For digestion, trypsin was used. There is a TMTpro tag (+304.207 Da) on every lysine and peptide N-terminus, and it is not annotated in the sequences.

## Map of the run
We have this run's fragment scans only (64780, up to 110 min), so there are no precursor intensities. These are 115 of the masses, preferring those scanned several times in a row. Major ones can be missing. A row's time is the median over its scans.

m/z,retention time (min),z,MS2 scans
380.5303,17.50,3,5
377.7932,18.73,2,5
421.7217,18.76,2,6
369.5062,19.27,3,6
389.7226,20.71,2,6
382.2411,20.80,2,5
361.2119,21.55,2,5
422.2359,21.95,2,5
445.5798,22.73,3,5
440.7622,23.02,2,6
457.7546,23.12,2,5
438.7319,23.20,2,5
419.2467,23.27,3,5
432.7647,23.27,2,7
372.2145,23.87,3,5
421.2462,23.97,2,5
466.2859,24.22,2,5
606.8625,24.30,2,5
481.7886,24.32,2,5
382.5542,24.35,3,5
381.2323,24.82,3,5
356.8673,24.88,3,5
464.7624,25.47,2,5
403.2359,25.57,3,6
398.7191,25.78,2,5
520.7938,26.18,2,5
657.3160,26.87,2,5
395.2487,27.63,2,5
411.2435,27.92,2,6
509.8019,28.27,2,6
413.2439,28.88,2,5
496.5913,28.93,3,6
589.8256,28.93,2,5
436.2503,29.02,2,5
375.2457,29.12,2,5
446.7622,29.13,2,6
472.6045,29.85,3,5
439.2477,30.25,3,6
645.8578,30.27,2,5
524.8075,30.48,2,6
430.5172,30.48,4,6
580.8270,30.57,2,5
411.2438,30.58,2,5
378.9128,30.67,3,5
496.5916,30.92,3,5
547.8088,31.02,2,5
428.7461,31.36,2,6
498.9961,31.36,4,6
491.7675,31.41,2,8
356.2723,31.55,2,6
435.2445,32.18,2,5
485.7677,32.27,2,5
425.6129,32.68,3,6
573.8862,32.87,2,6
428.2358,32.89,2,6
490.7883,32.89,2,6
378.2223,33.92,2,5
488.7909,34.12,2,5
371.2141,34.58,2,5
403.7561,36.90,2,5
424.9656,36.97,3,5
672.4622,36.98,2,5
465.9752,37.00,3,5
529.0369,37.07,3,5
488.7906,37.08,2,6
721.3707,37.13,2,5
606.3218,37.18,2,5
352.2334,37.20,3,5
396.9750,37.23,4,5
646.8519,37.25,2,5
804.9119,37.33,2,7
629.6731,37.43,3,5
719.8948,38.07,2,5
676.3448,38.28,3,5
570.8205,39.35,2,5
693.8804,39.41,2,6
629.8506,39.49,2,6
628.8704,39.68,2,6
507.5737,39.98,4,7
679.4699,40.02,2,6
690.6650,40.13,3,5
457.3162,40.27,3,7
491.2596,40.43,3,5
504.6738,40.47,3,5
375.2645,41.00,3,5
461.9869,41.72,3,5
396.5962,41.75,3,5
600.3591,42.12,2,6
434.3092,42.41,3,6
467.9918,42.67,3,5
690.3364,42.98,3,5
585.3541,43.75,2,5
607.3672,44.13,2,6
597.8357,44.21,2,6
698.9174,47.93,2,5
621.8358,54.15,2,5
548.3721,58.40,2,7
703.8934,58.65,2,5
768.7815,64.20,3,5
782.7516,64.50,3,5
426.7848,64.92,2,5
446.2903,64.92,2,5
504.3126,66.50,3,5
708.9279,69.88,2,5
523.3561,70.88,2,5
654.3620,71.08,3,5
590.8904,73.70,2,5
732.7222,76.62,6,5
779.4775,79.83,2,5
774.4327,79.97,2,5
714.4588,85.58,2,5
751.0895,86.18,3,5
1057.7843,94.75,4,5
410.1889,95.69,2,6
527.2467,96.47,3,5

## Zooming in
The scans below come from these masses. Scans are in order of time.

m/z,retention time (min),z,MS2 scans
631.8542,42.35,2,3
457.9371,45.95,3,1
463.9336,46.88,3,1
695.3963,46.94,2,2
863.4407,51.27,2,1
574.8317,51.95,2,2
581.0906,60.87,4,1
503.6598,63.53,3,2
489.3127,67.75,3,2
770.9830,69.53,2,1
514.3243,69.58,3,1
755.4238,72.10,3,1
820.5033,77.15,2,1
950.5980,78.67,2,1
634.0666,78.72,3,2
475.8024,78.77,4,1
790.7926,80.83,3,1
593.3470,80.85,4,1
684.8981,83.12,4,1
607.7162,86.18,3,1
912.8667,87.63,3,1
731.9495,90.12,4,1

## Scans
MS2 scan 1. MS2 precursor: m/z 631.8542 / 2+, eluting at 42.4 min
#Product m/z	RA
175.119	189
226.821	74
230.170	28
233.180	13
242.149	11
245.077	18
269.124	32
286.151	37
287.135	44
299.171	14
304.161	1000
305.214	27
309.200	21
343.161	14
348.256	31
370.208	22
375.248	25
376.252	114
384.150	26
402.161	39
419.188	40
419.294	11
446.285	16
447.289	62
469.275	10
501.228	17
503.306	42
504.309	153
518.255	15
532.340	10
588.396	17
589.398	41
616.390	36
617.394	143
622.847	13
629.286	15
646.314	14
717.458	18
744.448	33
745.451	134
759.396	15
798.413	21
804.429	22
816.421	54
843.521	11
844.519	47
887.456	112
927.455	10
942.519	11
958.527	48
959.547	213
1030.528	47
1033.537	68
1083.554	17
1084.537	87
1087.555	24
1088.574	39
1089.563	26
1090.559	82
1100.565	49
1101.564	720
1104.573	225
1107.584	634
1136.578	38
Peaks accounted for: 175.119 (y1 +R), 304.161 (y2 +E), 419.188 (y3 +D), 518.255 (y4 +V), 646.314 (y5 +Q), 759.396 (y6 +I), 816.421 (y7 +G), 887.456 (y8 +A), 376.252 (b1 +A), 447.289 (b2 +A), 504.309 (b3 +G), 617.394 (b4 +I), 745.451 (b5 +Q), 844.519 (b6 +V), 959.547 (b7 +D), 286.151 (y2-H2O), 287.135 (y2-NH3), 402.161 (y3-NH3), 501.228 (y4-NH3), 629.286 (y5-NH3), 798.413 (y7-H2O), 942.519 (b7-NH3), 348.256 (a1), 419.294 (a2), 589.398 (a4), 717.458 (a5), 622.847 (prec-H2O^2), 242.149 (IQ internal), 245.077 (DE internal), 299.171 (GIQ internal), 343.161 (QVD internal), 370.208 (AGIQ internal), 305.214 (tag ion)
Candidate: AAGIQVDER
Certainty: firm

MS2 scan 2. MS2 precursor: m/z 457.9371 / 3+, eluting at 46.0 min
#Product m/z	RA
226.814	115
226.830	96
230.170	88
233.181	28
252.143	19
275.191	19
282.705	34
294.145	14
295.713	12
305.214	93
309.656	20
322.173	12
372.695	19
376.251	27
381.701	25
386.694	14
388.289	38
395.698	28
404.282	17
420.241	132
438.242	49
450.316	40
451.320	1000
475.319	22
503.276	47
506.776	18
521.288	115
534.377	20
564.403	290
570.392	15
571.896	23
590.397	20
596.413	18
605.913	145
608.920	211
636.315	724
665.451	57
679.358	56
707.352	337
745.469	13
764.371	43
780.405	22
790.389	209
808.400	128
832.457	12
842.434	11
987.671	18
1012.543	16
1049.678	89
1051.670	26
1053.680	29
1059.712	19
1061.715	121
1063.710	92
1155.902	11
Peaks accounted for: 451.320 (y1 +K), 564.403 (y2 +L), 282.705 (y2^2), 665.451 (y3 +T), 420.241 (b1 +D), 521.288 (b2 +T), 636.315 (b3 +D), 707.352 (b4 +A), 808.400 (b5 +T), 503.276 (b2-H2O), 790.389 (b5-H2O), 679.358 (a4), 780.405 (a5), 305.214 (tag ion)
Candidate: DTDATLK
Certainty: firm

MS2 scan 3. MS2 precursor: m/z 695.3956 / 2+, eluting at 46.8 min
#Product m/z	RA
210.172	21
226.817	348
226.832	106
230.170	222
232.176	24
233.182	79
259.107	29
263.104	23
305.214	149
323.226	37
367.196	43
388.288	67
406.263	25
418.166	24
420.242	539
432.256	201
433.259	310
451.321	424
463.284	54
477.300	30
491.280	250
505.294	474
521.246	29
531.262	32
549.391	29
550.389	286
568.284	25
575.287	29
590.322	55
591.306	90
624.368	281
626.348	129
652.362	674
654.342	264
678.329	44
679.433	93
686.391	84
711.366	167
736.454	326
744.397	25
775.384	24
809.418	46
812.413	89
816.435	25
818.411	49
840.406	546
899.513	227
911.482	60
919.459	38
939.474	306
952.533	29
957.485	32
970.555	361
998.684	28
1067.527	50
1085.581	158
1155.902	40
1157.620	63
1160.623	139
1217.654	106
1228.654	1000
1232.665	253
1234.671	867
Peaks accounted for: 451.321 (y1 +K), 550.389 (y2 +V), 679.433 (y3 +E), 736.454 (y4 +G), 899.513 (y5 +Y), 970.555 (y6 +A), 420.242 (b1 +D), 491.280 (b2 +A), 654.342 (b3 +Y), 711.366 (b4 +G), 840.406 (b5 +E), 939.474 (b6 +V), 463.284 (a2), 626.348 (a3), 812.413 (a5), 911.482 (a6), 686.391 (prec-H2O^2), 305.214 (tag ion)
Candidate: DAYGEVK
Certainty: firm

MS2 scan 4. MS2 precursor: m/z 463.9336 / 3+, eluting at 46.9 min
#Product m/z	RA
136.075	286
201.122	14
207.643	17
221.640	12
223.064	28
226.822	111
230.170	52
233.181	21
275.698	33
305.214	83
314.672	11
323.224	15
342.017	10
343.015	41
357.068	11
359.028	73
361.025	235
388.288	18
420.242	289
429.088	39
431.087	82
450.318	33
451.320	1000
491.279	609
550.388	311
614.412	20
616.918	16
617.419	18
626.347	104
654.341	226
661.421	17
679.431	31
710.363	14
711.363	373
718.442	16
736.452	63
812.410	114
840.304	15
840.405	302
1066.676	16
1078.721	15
The same neutral mass as scan 3, in a different charge state and at about the same time. The peaks in common include that scan's b2, b3, b4, b5, y1, y2, y3 and y4.
Peaks accounted for: 451.320 (y1 +K), 550.388 (y2 +V), 275.698 (y2^2), 679.431 (y3 +E), 736.452 (y4 +G), 420.242 (b1 +D), 491.279 (b2 +A), 654.341 (b3 +Y), 711.363 (b4 +G), 840.405 (b5 +E), 661.421 (y3-H2O), 718.442 (y4-H2O), 626.347 (a3), 812.410 (a5), 136.075 (Imm-Y), 305.214 (tag ion)
Candidate: DAYGEVK
Certainty: firm

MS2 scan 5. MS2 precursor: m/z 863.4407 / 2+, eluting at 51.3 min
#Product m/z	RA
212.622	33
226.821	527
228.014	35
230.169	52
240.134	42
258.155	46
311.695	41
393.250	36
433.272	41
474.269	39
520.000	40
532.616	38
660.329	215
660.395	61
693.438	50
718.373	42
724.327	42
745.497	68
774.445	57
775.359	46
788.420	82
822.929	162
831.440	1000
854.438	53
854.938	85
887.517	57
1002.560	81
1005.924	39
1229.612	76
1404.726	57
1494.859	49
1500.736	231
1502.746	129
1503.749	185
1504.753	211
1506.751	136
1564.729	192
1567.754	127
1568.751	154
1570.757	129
Peaks accounted for: 724.327 (y6), 433.272 (b1 +Q), 660.395 (b3 +NL), 774.445 (b4 +N), 887.517 (b5 +I), 1002.560 (b6 +D), 1404.726 (b10), 258.155 (y2-CH4SO), 660.329 (y6-CH4SO), 775.359 (y7-CH4SO), 1229.612 (y11-CH4SO), 831.440 (prec-CH4SO^2), 854.438 (prec-H2O^2), 854.938 (prec-NH3^2)
Candidate: QNLNIDSVSEM(+15.99)R
Certainty: good

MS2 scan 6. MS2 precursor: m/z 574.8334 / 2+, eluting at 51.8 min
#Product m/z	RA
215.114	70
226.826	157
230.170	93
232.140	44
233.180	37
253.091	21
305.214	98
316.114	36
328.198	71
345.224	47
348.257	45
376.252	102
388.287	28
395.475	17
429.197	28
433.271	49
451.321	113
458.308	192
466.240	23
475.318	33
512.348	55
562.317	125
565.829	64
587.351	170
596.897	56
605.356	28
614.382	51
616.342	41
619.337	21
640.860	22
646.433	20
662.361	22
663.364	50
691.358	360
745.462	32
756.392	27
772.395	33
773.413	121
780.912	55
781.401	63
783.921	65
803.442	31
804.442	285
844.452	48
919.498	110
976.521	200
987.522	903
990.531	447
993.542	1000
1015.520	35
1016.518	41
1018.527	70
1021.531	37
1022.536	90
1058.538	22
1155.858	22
Peaks accounted for: 232.140 (y2 +GR), 345.224 (y3 +L), 458.308 (y4 +L), 587.351 (y5 +E), 773.413 (y7 +GE), 376.252 (b1 +A), 433.271 (b2 +G), 562.317 (b3 +E), 691.358 (b4 +E), 804.442 (b5 +L), 215.114 (y2-NH3), 328.198 (y3-NH3), 756.392 (y7-NH3), 348.257 (a1), 663.364 (a4), 565.829 (prec-H2O^2), 316.114 (GEE internal), 429.197 (GEEL internal), 305.214 (tag ion)
Candidate: AGEELLGR
Certainty: firm

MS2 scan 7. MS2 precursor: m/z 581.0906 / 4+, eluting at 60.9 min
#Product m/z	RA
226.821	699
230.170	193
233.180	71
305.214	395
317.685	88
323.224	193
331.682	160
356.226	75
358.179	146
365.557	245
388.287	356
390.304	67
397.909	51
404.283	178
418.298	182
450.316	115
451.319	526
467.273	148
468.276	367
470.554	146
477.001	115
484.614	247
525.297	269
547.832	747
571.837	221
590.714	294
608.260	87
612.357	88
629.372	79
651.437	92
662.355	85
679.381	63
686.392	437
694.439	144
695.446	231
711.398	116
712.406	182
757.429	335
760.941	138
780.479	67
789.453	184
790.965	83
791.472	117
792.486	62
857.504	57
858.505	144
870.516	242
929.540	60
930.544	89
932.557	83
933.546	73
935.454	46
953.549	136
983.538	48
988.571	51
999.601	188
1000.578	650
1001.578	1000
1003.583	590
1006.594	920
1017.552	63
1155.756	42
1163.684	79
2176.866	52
Peaks accounted for: 629.372 (y6), 686.392 (y7 +G), 757.429 (y8 +A), 870.516 (y9 +L), 1017.552 (y10 +M(+15.99)), 525.297 (b2 +GY), 662.355 (b3 +H), 331.682 (b3^2), 547.832 (b4^2 +K), 365.557 (b4^3), 397.909 (b5^3 +P), 484.614 (b7^3 +IM(+15.99)), 953.549 (y10-CH4SO), 1163.684 (y12-CH4SO), 358.179 (PIM(+15.99) internal), 305.214 (tag ion)
Candidate: GYHKPIM(+15.99)LAGGIGNIR
Certainty: firm

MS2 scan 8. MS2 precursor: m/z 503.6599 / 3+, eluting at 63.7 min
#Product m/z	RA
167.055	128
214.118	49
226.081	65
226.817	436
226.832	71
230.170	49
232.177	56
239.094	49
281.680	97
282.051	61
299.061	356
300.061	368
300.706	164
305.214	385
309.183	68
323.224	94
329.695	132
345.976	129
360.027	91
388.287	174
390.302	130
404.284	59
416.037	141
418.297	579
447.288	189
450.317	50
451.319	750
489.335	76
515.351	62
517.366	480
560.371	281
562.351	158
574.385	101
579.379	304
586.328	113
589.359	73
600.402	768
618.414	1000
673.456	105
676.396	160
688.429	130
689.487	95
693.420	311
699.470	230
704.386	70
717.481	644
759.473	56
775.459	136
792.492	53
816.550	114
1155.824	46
Peaks accounted for: 451.319 (y1 +K), 579.379 (y2 +Q), 693.420 (y3 +N), 792.492 (y4 +V), 418.297 (b1 +L), 517.366 (b2 +V), 618.414 (b3 +T), 717.481 (b4 +V), 816.550 (b5 +V), 562.351 (y2-NH3), 281.680 (y2-NH3^2), 676.396 (y3-NH3), 775.459 (y4-NH3), 600.402 (b3-H2O), 699.470 (b4-H2O), 390.302 (a1), 689.487 (a4), 214.118 (VN internal), 305.214 (tag ion)
Candidate: LVTVVNQK
Certainty: firm

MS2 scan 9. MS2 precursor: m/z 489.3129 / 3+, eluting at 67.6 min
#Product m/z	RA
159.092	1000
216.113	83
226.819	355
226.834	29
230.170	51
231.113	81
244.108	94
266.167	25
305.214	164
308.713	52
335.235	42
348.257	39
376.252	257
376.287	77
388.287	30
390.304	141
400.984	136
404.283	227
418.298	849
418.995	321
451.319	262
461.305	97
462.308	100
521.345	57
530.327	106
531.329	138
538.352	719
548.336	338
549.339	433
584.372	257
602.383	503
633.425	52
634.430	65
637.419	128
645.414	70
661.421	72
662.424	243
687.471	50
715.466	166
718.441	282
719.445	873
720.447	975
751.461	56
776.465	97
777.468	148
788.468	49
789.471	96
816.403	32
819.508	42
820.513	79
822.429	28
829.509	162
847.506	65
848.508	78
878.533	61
Peaks accounted for: 451.319 (y1 +K), 538.352 (y2 +S), 637.419 (y3 +V), 751.461 (y4 +N), 418.298 (b1 +I), 602.383 (b3 +PS), 715.466 (b4 +I), 829.509 (b5 +N), 584.372 (b3-H2O), 390.304 (a1), 687.471 (a4), 305.214 (tag ion)
Candidate: IPSINVSK
Certainty: firm

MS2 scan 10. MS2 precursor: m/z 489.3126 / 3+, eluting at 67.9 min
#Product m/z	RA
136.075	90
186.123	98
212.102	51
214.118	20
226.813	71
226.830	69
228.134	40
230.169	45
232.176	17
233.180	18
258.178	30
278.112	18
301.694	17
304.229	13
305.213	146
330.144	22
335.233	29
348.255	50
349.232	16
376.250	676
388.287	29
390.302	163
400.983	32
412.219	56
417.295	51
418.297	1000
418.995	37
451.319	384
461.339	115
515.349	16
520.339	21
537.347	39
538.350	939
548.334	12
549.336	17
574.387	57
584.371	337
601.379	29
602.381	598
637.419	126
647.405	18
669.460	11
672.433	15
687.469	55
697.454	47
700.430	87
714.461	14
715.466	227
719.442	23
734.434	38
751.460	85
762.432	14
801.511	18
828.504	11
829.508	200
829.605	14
Same precursor as scan 9 and at about the same time. Recurring here: scan 9's b1, b3, b4, b5, y1, y2, y3 and y4.
Peaks accounted for: 451.319 (y1 +K), 538.350 (y2 +S), 637.419 (y3 +V), 751.460 (y4 +N), 418.297 (b1 +I), 515.349 (b2 +P), 602.381 (b3 +S), 715.466 (b4 +I), 829.508 (b5 +N), 520.339 (y2-H2O), 734.434 (y4-NH3), 584.371 (b3-H2O), 697.454 (b4-H2O), 390.302 (a1), 574.387 (a3), 687.469 (a4), 801.511 (a5), 186.123 (NV-CO internal), 214.118 (NV internal), 228.134 (IN internal), 412.219 (PSIN internal), 305.213 (tag ion)
Candidate: IPSINVSK
Certainty: firm

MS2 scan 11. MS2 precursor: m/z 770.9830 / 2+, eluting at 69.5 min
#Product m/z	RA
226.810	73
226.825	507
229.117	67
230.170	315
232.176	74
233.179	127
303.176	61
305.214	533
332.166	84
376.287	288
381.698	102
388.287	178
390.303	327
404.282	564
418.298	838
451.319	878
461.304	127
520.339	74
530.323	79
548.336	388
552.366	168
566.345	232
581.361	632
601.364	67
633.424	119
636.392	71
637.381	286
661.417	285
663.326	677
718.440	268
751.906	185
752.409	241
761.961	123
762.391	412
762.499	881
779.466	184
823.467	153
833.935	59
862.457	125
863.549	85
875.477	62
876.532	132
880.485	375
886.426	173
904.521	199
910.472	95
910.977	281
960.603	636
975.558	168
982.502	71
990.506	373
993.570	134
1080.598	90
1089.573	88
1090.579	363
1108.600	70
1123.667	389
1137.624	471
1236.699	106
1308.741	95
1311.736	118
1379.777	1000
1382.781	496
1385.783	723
Peaks accounted for: 451.319 (y1 +K), 552.366 (y2 +T), 762.499 (y4 +PL), 863.549 (y5 +T), 960.603 (y6 +P), 1123.667 (y7 +Y), 418.298 (b1 +I), 581.361 (b2 +Y), 779.466 (b4 +PT), 390.303 (a1), 305.214 (tag ion)
Candidate: IYPTPLTK
Certainty: firm
Probably mixed in: ENDVIDVVAPGYPSKPEEVEGAR, 4+, precursor 770.41. Ions: 303.176 (y3), 663.326 (b3), 762.391 (b4), 875.477 (b5), 886.426 (y8), 990.506 (b6), 1089.573 (b7)

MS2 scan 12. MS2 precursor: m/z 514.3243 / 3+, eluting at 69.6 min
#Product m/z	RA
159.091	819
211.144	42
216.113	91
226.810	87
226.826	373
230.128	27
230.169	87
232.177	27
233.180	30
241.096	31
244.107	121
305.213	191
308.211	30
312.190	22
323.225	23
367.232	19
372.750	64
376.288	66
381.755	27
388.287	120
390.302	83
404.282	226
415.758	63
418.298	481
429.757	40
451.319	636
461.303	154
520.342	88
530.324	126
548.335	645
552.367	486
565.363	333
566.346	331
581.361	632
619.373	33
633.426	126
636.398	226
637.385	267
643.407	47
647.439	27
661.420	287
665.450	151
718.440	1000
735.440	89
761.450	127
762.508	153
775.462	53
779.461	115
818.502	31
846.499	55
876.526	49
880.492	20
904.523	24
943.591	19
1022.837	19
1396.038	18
The same neutral mass as scan 11, in a different charge state and at about the same time. Shared peaks include that scan's b1, b2, b4, y1, y2 and y4.
Peaks accounted for: 451.319 (y1 +K), 552.367 (y2 +T), 665.450 (y3 +L), 762.508 (y4 +P), 381.755 (y4^2), 418.298 (b1 +I), 581.361 (b2 +Y), 779.461 (b4 +PT), 647.439 (y3-H2O), 372.750 (y4-H2O^2), 761.450 (b4-H2O), 390.302 (a1), 312.190 (TPL internal), 305.213 (tag ion)
Candidate: IYPTPLTK
Certainty: firm
Probably mixed in: VGSLGWANK, 3+, precursor 513.98. Ions: 461.303 (b2), 548.335 (b3), 565.363 (y2), 636.398 (y3), 661.420 (b4), 718.440 (b5), 904.523 (b6)

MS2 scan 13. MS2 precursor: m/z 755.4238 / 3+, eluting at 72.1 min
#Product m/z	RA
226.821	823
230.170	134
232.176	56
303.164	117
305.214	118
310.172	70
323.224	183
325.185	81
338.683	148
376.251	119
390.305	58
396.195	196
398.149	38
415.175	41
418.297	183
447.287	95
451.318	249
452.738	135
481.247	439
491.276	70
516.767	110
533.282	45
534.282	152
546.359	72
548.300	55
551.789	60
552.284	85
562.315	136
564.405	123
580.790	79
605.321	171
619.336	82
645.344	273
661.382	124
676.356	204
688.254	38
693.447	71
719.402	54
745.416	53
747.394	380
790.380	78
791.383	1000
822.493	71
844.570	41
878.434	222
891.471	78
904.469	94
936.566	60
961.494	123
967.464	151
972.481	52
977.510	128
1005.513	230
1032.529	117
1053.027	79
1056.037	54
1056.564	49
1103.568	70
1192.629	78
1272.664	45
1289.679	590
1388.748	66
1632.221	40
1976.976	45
Peaks accounted for: 451.318 (y1 +K), 564.405 (y2 +I), 693.447 (y3 +E), 822.493 (y4 +E), 376.251 (b1 +A), 491.276 (b2 +D), 548.300 (b3 +G), 661.382 (b4 +I), 891.471 (b6 +TE), 1005.513 (b7 +N), 305.214 (tag ion)
Candidate: ADGITENPVQIEEIK
Certainty: good

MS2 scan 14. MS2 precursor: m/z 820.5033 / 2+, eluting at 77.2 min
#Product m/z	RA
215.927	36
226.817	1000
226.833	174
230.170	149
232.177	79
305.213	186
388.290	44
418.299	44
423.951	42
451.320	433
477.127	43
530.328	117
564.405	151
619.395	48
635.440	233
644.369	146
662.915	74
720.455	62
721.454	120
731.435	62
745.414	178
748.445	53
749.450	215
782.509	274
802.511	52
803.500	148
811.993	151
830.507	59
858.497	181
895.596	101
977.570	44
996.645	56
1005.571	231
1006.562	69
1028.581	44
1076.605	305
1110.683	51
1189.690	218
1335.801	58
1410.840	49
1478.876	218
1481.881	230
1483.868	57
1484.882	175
Peaks accounted for: 451.320 (y1 +K), 564.405 (y2 +I), 635.440 (y3 +A), 782.509 (y4 +F), 895.596 (y5 +L), 996.645 (y6 +T), 1110.683 (y7 +N), 530.328 (b2 +PQ), 644.369 (b3 +N), 745.414 (b4 +T), 858.497 (b5 +L), 1005.571 (b6 +F), 1076.605 (b7 +A), 1189.690 (b8 +I), 830.507 (a5), 977.570 (a6), 811.993 (prec-NH3^2), 305.213 (tag ion)
Candidate: PQNTLFAIK
Certainty: firm

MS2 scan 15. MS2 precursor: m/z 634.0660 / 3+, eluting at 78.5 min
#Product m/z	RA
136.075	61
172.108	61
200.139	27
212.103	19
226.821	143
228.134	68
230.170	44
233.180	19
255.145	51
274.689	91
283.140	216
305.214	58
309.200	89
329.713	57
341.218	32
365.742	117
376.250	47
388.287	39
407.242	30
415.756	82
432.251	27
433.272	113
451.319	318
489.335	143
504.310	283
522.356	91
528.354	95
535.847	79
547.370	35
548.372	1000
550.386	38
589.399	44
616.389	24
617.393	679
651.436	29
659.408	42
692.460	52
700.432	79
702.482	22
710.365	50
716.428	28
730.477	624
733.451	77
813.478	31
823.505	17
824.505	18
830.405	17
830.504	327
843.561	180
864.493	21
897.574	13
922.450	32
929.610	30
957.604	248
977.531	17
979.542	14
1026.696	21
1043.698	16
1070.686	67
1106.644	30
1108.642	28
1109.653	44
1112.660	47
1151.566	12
Peaks accounted for: 451.319 (y1 +K), 548.372 (y2 +P), 274.689 (y2^2), 733.451 (y4 +GQ), 830.504 (y5 +P), 415.756 (y5^2), 433.272 (b1 +Q), 504.310 (b2 +A), 617.393 (b3 +L), 730.477 (b4 +I), 843.561 (b5 +L), 957.604 (b6 +N), 1070.686 (b7 +L), 659.408 (y3-NH3), 716.428 (y4-NH3), 813.478 (y5-NH3), 407.242 (y5-NH3^2), 589.399 (a3), 702.482 (a4), 929.610 (a6), 200.139 (LN-CO internal), 228.134 (LN internal), 283.140 (PGQ internal), 341.218 (ILN internal), 305.214 (tag ion)
Candidate: QALILNLPGQPK
Certainty: firm
Probably mixed in: AIPNYNVMGLAK, 3+, precursor 633.70. Ions: 489.335 (b2), 522.356 (y2), 692.460 (y4), 700.432 (b4), 823.505 (y5), 977.531 (b6)

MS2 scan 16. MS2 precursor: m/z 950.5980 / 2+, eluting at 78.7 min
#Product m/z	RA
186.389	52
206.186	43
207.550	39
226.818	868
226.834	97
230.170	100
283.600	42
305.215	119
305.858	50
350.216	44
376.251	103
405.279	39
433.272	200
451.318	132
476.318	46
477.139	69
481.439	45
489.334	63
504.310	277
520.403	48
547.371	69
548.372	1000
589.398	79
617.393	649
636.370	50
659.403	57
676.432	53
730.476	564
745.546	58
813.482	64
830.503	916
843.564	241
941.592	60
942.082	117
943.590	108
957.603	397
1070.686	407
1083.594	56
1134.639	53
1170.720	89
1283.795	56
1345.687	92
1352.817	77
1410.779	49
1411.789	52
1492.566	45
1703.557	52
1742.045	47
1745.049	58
Same neutral mass as scan 15, at another charge and at about the same time. Recurring here: scan 15's b3, b4, b5, b6, b7, y1, y2 and y5.
Peaks accounted for: 451.318 (y1 +K), 548.372 (y2 +P), 676.432 (y3 +Q), 830.503 (y5 +PG), 943.590 (y6 +L), 1170.720 (y8 +LN), 1283.795 (y9 +I), 433.272 (b1 +Q), 504.310 (b2 +A), 617.393 (b3 +L), 730.476 (b4 +I), 843.564 (b5 +L), 957.603 (b6 +N), 1070.686 (b7 +L), 1352.817 (b10 +PGQ), 659.403 (y3-NH3), 813.482 (y5-NH3), 405.279 (a1), 476.318 (a2), 589.398 (a3), 941.592 (prec-H2O^2), 942.082 (prec-NH3^2), 305.215 (tag ion)
Candidate: QALILNLPGQPK
Certainty: firm

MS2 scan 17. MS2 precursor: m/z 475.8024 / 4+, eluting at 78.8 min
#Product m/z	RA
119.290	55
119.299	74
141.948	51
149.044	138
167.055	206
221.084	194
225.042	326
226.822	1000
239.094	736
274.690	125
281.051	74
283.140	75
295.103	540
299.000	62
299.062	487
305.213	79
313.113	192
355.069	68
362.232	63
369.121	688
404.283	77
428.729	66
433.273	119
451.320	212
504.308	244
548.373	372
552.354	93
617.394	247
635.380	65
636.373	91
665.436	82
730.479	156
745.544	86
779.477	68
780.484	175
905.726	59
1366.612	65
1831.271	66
The same neutral mass as scan 16, in a different charge state and at about the same time. The peaks in common include that scan's b1, b2, b3, b4, y1 and y2.
Peaks accounted for: 451.320 (y1 +K), 548.373 (y2 +P), 274.690 (y2^2), 433.273 (b1 +Q), 504.308 (b2 +A), 617.394 (b3 +L), 730.479 (b4 +I), 305.213 (tag ion)
Candidate: QALILNLPGQPK
Certainty: firm

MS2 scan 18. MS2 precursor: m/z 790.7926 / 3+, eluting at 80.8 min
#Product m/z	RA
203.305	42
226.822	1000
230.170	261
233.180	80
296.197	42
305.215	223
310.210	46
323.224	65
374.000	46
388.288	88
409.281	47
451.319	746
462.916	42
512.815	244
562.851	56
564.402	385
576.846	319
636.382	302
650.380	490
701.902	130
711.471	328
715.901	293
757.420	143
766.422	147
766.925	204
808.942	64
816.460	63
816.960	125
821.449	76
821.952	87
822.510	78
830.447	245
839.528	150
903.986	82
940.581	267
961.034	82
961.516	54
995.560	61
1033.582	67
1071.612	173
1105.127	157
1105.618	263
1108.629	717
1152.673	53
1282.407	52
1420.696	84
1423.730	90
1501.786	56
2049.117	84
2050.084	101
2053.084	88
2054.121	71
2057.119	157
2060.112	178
Peaks accounted for: 451.319 (y1 +K), 564.402 (y2 +L), 711.471 (y3 +F), 839.528 (y4 +Q), 940.581 (y5 +T), 1071.612 (y6 +M), 512.815 (b4^2), 1152.673 (b5 +Q), 576.846 (b5^2), 650.380 (b6^2 +F), 715.901 (b7^2 +M), 766.422 (b8^2 +T), 830.447 (b9^2 +Q), 903.986 (b10^2 +F), 822.510 (y4-NH3), 757.420 (b8-H2O^2), 821.449 (b9-H2O^2), 305.215 (tag ion), 766.925 (b8^2+i), 821.952 (b9-H2O^2+i)
Candidate: GKTEQFMTQFLK
Certainty: firm

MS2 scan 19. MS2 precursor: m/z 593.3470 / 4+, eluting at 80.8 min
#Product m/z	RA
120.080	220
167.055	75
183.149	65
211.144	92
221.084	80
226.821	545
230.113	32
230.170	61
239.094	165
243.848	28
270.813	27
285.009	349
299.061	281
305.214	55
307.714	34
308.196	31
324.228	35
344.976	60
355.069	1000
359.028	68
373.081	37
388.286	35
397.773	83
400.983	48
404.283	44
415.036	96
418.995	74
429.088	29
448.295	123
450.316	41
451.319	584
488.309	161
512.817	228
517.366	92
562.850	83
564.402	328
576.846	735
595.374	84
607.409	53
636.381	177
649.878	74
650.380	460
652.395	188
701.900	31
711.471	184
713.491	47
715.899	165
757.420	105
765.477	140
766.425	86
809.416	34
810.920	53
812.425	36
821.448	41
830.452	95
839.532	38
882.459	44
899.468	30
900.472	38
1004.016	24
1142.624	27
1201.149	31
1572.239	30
Same neutral mass as scan 18, in a different charge state and at about the same time. Recurring here: that scan's b6^2, b7^2, b8^2, b9^2, y1, y2, y3 and y4.
Peaks accounted for: 451.319 (y1 +K), 564.402 (y2 +L), 711.471 (y3 +F), 839.532 (y4 +Q), 397.773 (b2^2 +GK), 448.295 (b3^2 +T), 512.817 (b4^2 +E), 576.846 (b5^2 +Q), 650.380 (b6^2 +F), 715.899 (b7^2 +M), 766.425 (b8^2 +T), 830.452 (b9^2 +Q), 757.420 (b8-H2O^2), 821.448 (b9-H2O^2), 230.113 (TQ internal), 120.080 (Imm-F), 305.214 (tag ion)
Candidate: GKTEQFMTQFLK
Certainty: firm

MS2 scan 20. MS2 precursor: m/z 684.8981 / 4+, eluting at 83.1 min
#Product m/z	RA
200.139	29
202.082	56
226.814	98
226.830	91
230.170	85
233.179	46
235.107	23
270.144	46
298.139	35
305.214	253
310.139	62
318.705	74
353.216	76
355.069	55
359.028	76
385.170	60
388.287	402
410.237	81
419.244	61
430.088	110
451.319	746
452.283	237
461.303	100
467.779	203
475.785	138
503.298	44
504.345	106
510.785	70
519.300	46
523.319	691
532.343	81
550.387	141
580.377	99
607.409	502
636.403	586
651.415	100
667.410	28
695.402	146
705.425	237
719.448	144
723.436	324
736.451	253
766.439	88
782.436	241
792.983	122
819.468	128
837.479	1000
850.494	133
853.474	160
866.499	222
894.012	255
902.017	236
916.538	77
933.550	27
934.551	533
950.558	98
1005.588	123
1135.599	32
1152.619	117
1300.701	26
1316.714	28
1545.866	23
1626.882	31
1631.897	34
Peaks accounted for: 451.319 (y1 +K), 550.387 (y2 +V), 607.409 (y3 +G), 736.451 (y4 +E), 934.551 (y6 +PT), 467.779 (y6^2), 1005.588 (y7 +A), 503.298 (y7^2), 719.448 (y8^2 +K), 792.983 (y9^2 +F), 850.494 (y10^2 +D), 894.012 (y11^2 +S), 452.283 (b1 +F), 523.319 (b2 +A), 636.403 (b3 +L), 723.436 (b4 +S), 837.479 (b5 +N), 950.558 (b6 +L), 1152.619 (b8 +SD), 866.499 (b10^2 +FK), 902.017 (b11^2 +A), 916.538 (y6-H2O), 705.425 (b4-H2O), 819.468 (b5-H2O), 1135.599 (b8-NH3), 202.082 (SN internal), 270.144 (APT internal), 385.170 (PTEG internal), 504.345 (KA internal), 580.377 (FK internal), 651.415 (FKA internal), 695.402 (DFK internal), 766.439 (DFKA internal), 782.436 (SDFK internal), 305.214 (tag ion)
Candidate: FALSNLSDFKAPTEGVK
Certainty: firm

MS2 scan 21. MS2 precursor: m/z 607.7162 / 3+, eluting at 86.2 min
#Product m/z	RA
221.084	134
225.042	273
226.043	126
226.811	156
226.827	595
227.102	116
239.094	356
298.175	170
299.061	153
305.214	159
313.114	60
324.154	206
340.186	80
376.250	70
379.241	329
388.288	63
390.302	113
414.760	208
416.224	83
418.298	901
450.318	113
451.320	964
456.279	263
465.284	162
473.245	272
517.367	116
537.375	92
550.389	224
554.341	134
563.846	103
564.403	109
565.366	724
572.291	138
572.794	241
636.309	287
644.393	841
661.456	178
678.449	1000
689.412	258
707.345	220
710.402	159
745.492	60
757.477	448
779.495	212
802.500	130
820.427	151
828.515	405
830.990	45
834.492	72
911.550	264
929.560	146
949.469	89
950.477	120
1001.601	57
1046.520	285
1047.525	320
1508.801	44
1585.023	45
Peaks accounted for: 451.320 (y1 +K), 550.389 (y2 +V), 678.449 (y4 +AG), 779.495 (y5 +T), 418.298 (b1 +L), 644.393 (b3 +PE), 757.477 (b4 +L), 828.515 (b5 +A), 929.560 (b6 +T), 911.550 (b6-H2O), 390.302 (a1), 340.186 (PEL internal), 305.214 (tag ion)
Candidate: LPELATLTAGVK
Certainty: firm

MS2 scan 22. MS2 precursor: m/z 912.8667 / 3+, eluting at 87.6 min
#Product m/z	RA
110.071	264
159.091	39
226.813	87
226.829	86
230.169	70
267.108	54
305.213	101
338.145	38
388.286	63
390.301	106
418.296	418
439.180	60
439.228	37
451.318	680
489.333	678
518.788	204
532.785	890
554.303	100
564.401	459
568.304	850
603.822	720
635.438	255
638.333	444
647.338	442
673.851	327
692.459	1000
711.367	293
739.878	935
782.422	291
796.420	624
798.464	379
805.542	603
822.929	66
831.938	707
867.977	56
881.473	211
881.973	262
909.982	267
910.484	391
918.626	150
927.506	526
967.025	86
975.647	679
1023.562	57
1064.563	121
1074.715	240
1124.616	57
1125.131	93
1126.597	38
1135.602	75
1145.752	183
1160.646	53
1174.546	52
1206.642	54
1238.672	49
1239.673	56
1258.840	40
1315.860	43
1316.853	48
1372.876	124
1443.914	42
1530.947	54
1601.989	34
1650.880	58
Peaks accounted for: 451.318 (y1 +K), 564.401 (y2 +L), 635.438 (y3 +A), 692.459 (y4 +G), 805.542 (y5 +L), 918.626 (y6 +I), 975.647 (y7 +G), 1074.715 (y8 +V), 1145.752 (y9 +A), 1258.840 (y10 +L), 1315.860 (y11 +G), 1372.876 (y12 +G), 1443.914 (y13 +A), 1530.947 (y14 +S), 1601.989 (y15 +A), 418.296 (b1 +I), 489.333 (b2 +A), 798.464 (b5 +PPD), 927.506 (b6 +E), 1064.563 (b7 +H), 532.785 (b7^2), 1135.602 (b8 +A), 568.304 (b8^2), 1206.642 (b9 +A), 603.822 (b9^2), 647.338 (b10^2 +S), 711.367 (b12^2 +AG), 739.878 (b13^2 +G), 796.420 (b14^2 +L), 831.938 (b15^2 +A), 881.473 (b16^2 +V), 909.982 (b17^2 +G), 638.333 (b10-H2O^2), 673.851 (b11-H2O^2), 822.929 (b15-H2O^2), 390.301 (a1), 267.108 (EH internal), 338.145 (EHA internal), 439.180 (PPDE internal), 110.071 (Imm-H), 305.213 (tag ion), 881.973 (b16^2+i), 910.484 (b17^2+i), 1316.853 (y11+i)
Candidate: IAPPDEHAASAGGLAVGILGALK
Certainty: firm

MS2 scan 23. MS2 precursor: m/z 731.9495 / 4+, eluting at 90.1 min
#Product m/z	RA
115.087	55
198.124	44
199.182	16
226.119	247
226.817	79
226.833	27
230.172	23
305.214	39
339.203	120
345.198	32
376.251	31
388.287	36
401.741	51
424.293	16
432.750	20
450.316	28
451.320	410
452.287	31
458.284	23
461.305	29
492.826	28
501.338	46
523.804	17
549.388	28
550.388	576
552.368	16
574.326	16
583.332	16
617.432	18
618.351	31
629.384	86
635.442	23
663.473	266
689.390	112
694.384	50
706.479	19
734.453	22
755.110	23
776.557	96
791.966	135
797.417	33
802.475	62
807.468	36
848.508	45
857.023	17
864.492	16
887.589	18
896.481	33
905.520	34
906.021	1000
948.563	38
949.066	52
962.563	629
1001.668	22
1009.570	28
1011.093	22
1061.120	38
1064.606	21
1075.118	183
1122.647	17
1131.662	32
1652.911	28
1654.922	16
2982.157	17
Peaks accounted for: 451.320 (y1 +K), 550.388 (y2 +V), 663.473 (y3 +I), 776.557 (y4 +L), 1001.668 (y6 +PQ), 501.338 (y6^2), 376.251 (b1 +A), 618.351 (b5), 689.390 (b6 +A), 802.475 (b7 +L), 629.384 (b11^2), 734.453 (b13^2 +PL), 791.966 (b14^2 +D), 848.508 (b15^2 +I), 906.021 (b16^2 +D), 962.563 (b17^2 +L), 1011.093 (b18^2 +P), 1075.118 (b19^2 +Q), 1131.662 (b20^2 +L), 887.589 (y5-NH3), 492.826 (y6-NH3^2), 1122.647 (b20-H2O^2), 198.124 (PQ-CO internal), 226.119 (PQ internal), 339.203 (LPQ internal), 452.287 (LPQL internal), 305.214 (tag ion)
Candidate: AGGAGALLVSRPLDIDLPQLIVK
Certainty: firm

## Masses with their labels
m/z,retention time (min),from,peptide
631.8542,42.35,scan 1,AAGIQVDER
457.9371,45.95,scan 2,DTDATLK
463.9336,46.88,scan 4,DAYGEVK
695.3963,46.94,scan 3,DAYGEVK
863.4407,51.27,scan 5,QNLNIDSVSEM(+15.99)R
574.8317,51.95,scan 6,AGEELLGR
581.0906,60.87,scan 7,GYHKPIM(+15.99)LAGGIGNIR
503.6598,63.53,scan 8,LVTVVNQK
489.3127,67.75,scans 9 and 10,IPSINVSK
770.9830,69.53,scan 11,IYPTPLTK
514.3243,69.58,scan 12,IYPTPLTK
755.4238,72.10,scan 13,ADGITENPVQIEEIK
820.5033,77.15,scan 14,PQNTLFAIK
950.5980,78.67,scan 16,QALILNLPGQPK
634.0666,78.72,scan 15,QALILNLPGQPK
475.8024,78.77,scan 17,QALILNLPGQPK
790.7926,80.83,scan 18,GKTEQFMTQFLK
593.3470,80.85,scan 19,GKTEQFMTQFLK
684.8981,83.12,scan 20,FALSNLSDFKAPTEGVK
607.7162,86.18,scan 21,LPELATLTAGVK
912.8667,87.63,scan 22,IAPPDEHAASAGGLAVGILGALK
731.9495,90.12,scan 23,AGGAGALLVSRPLDIDLPQLIVK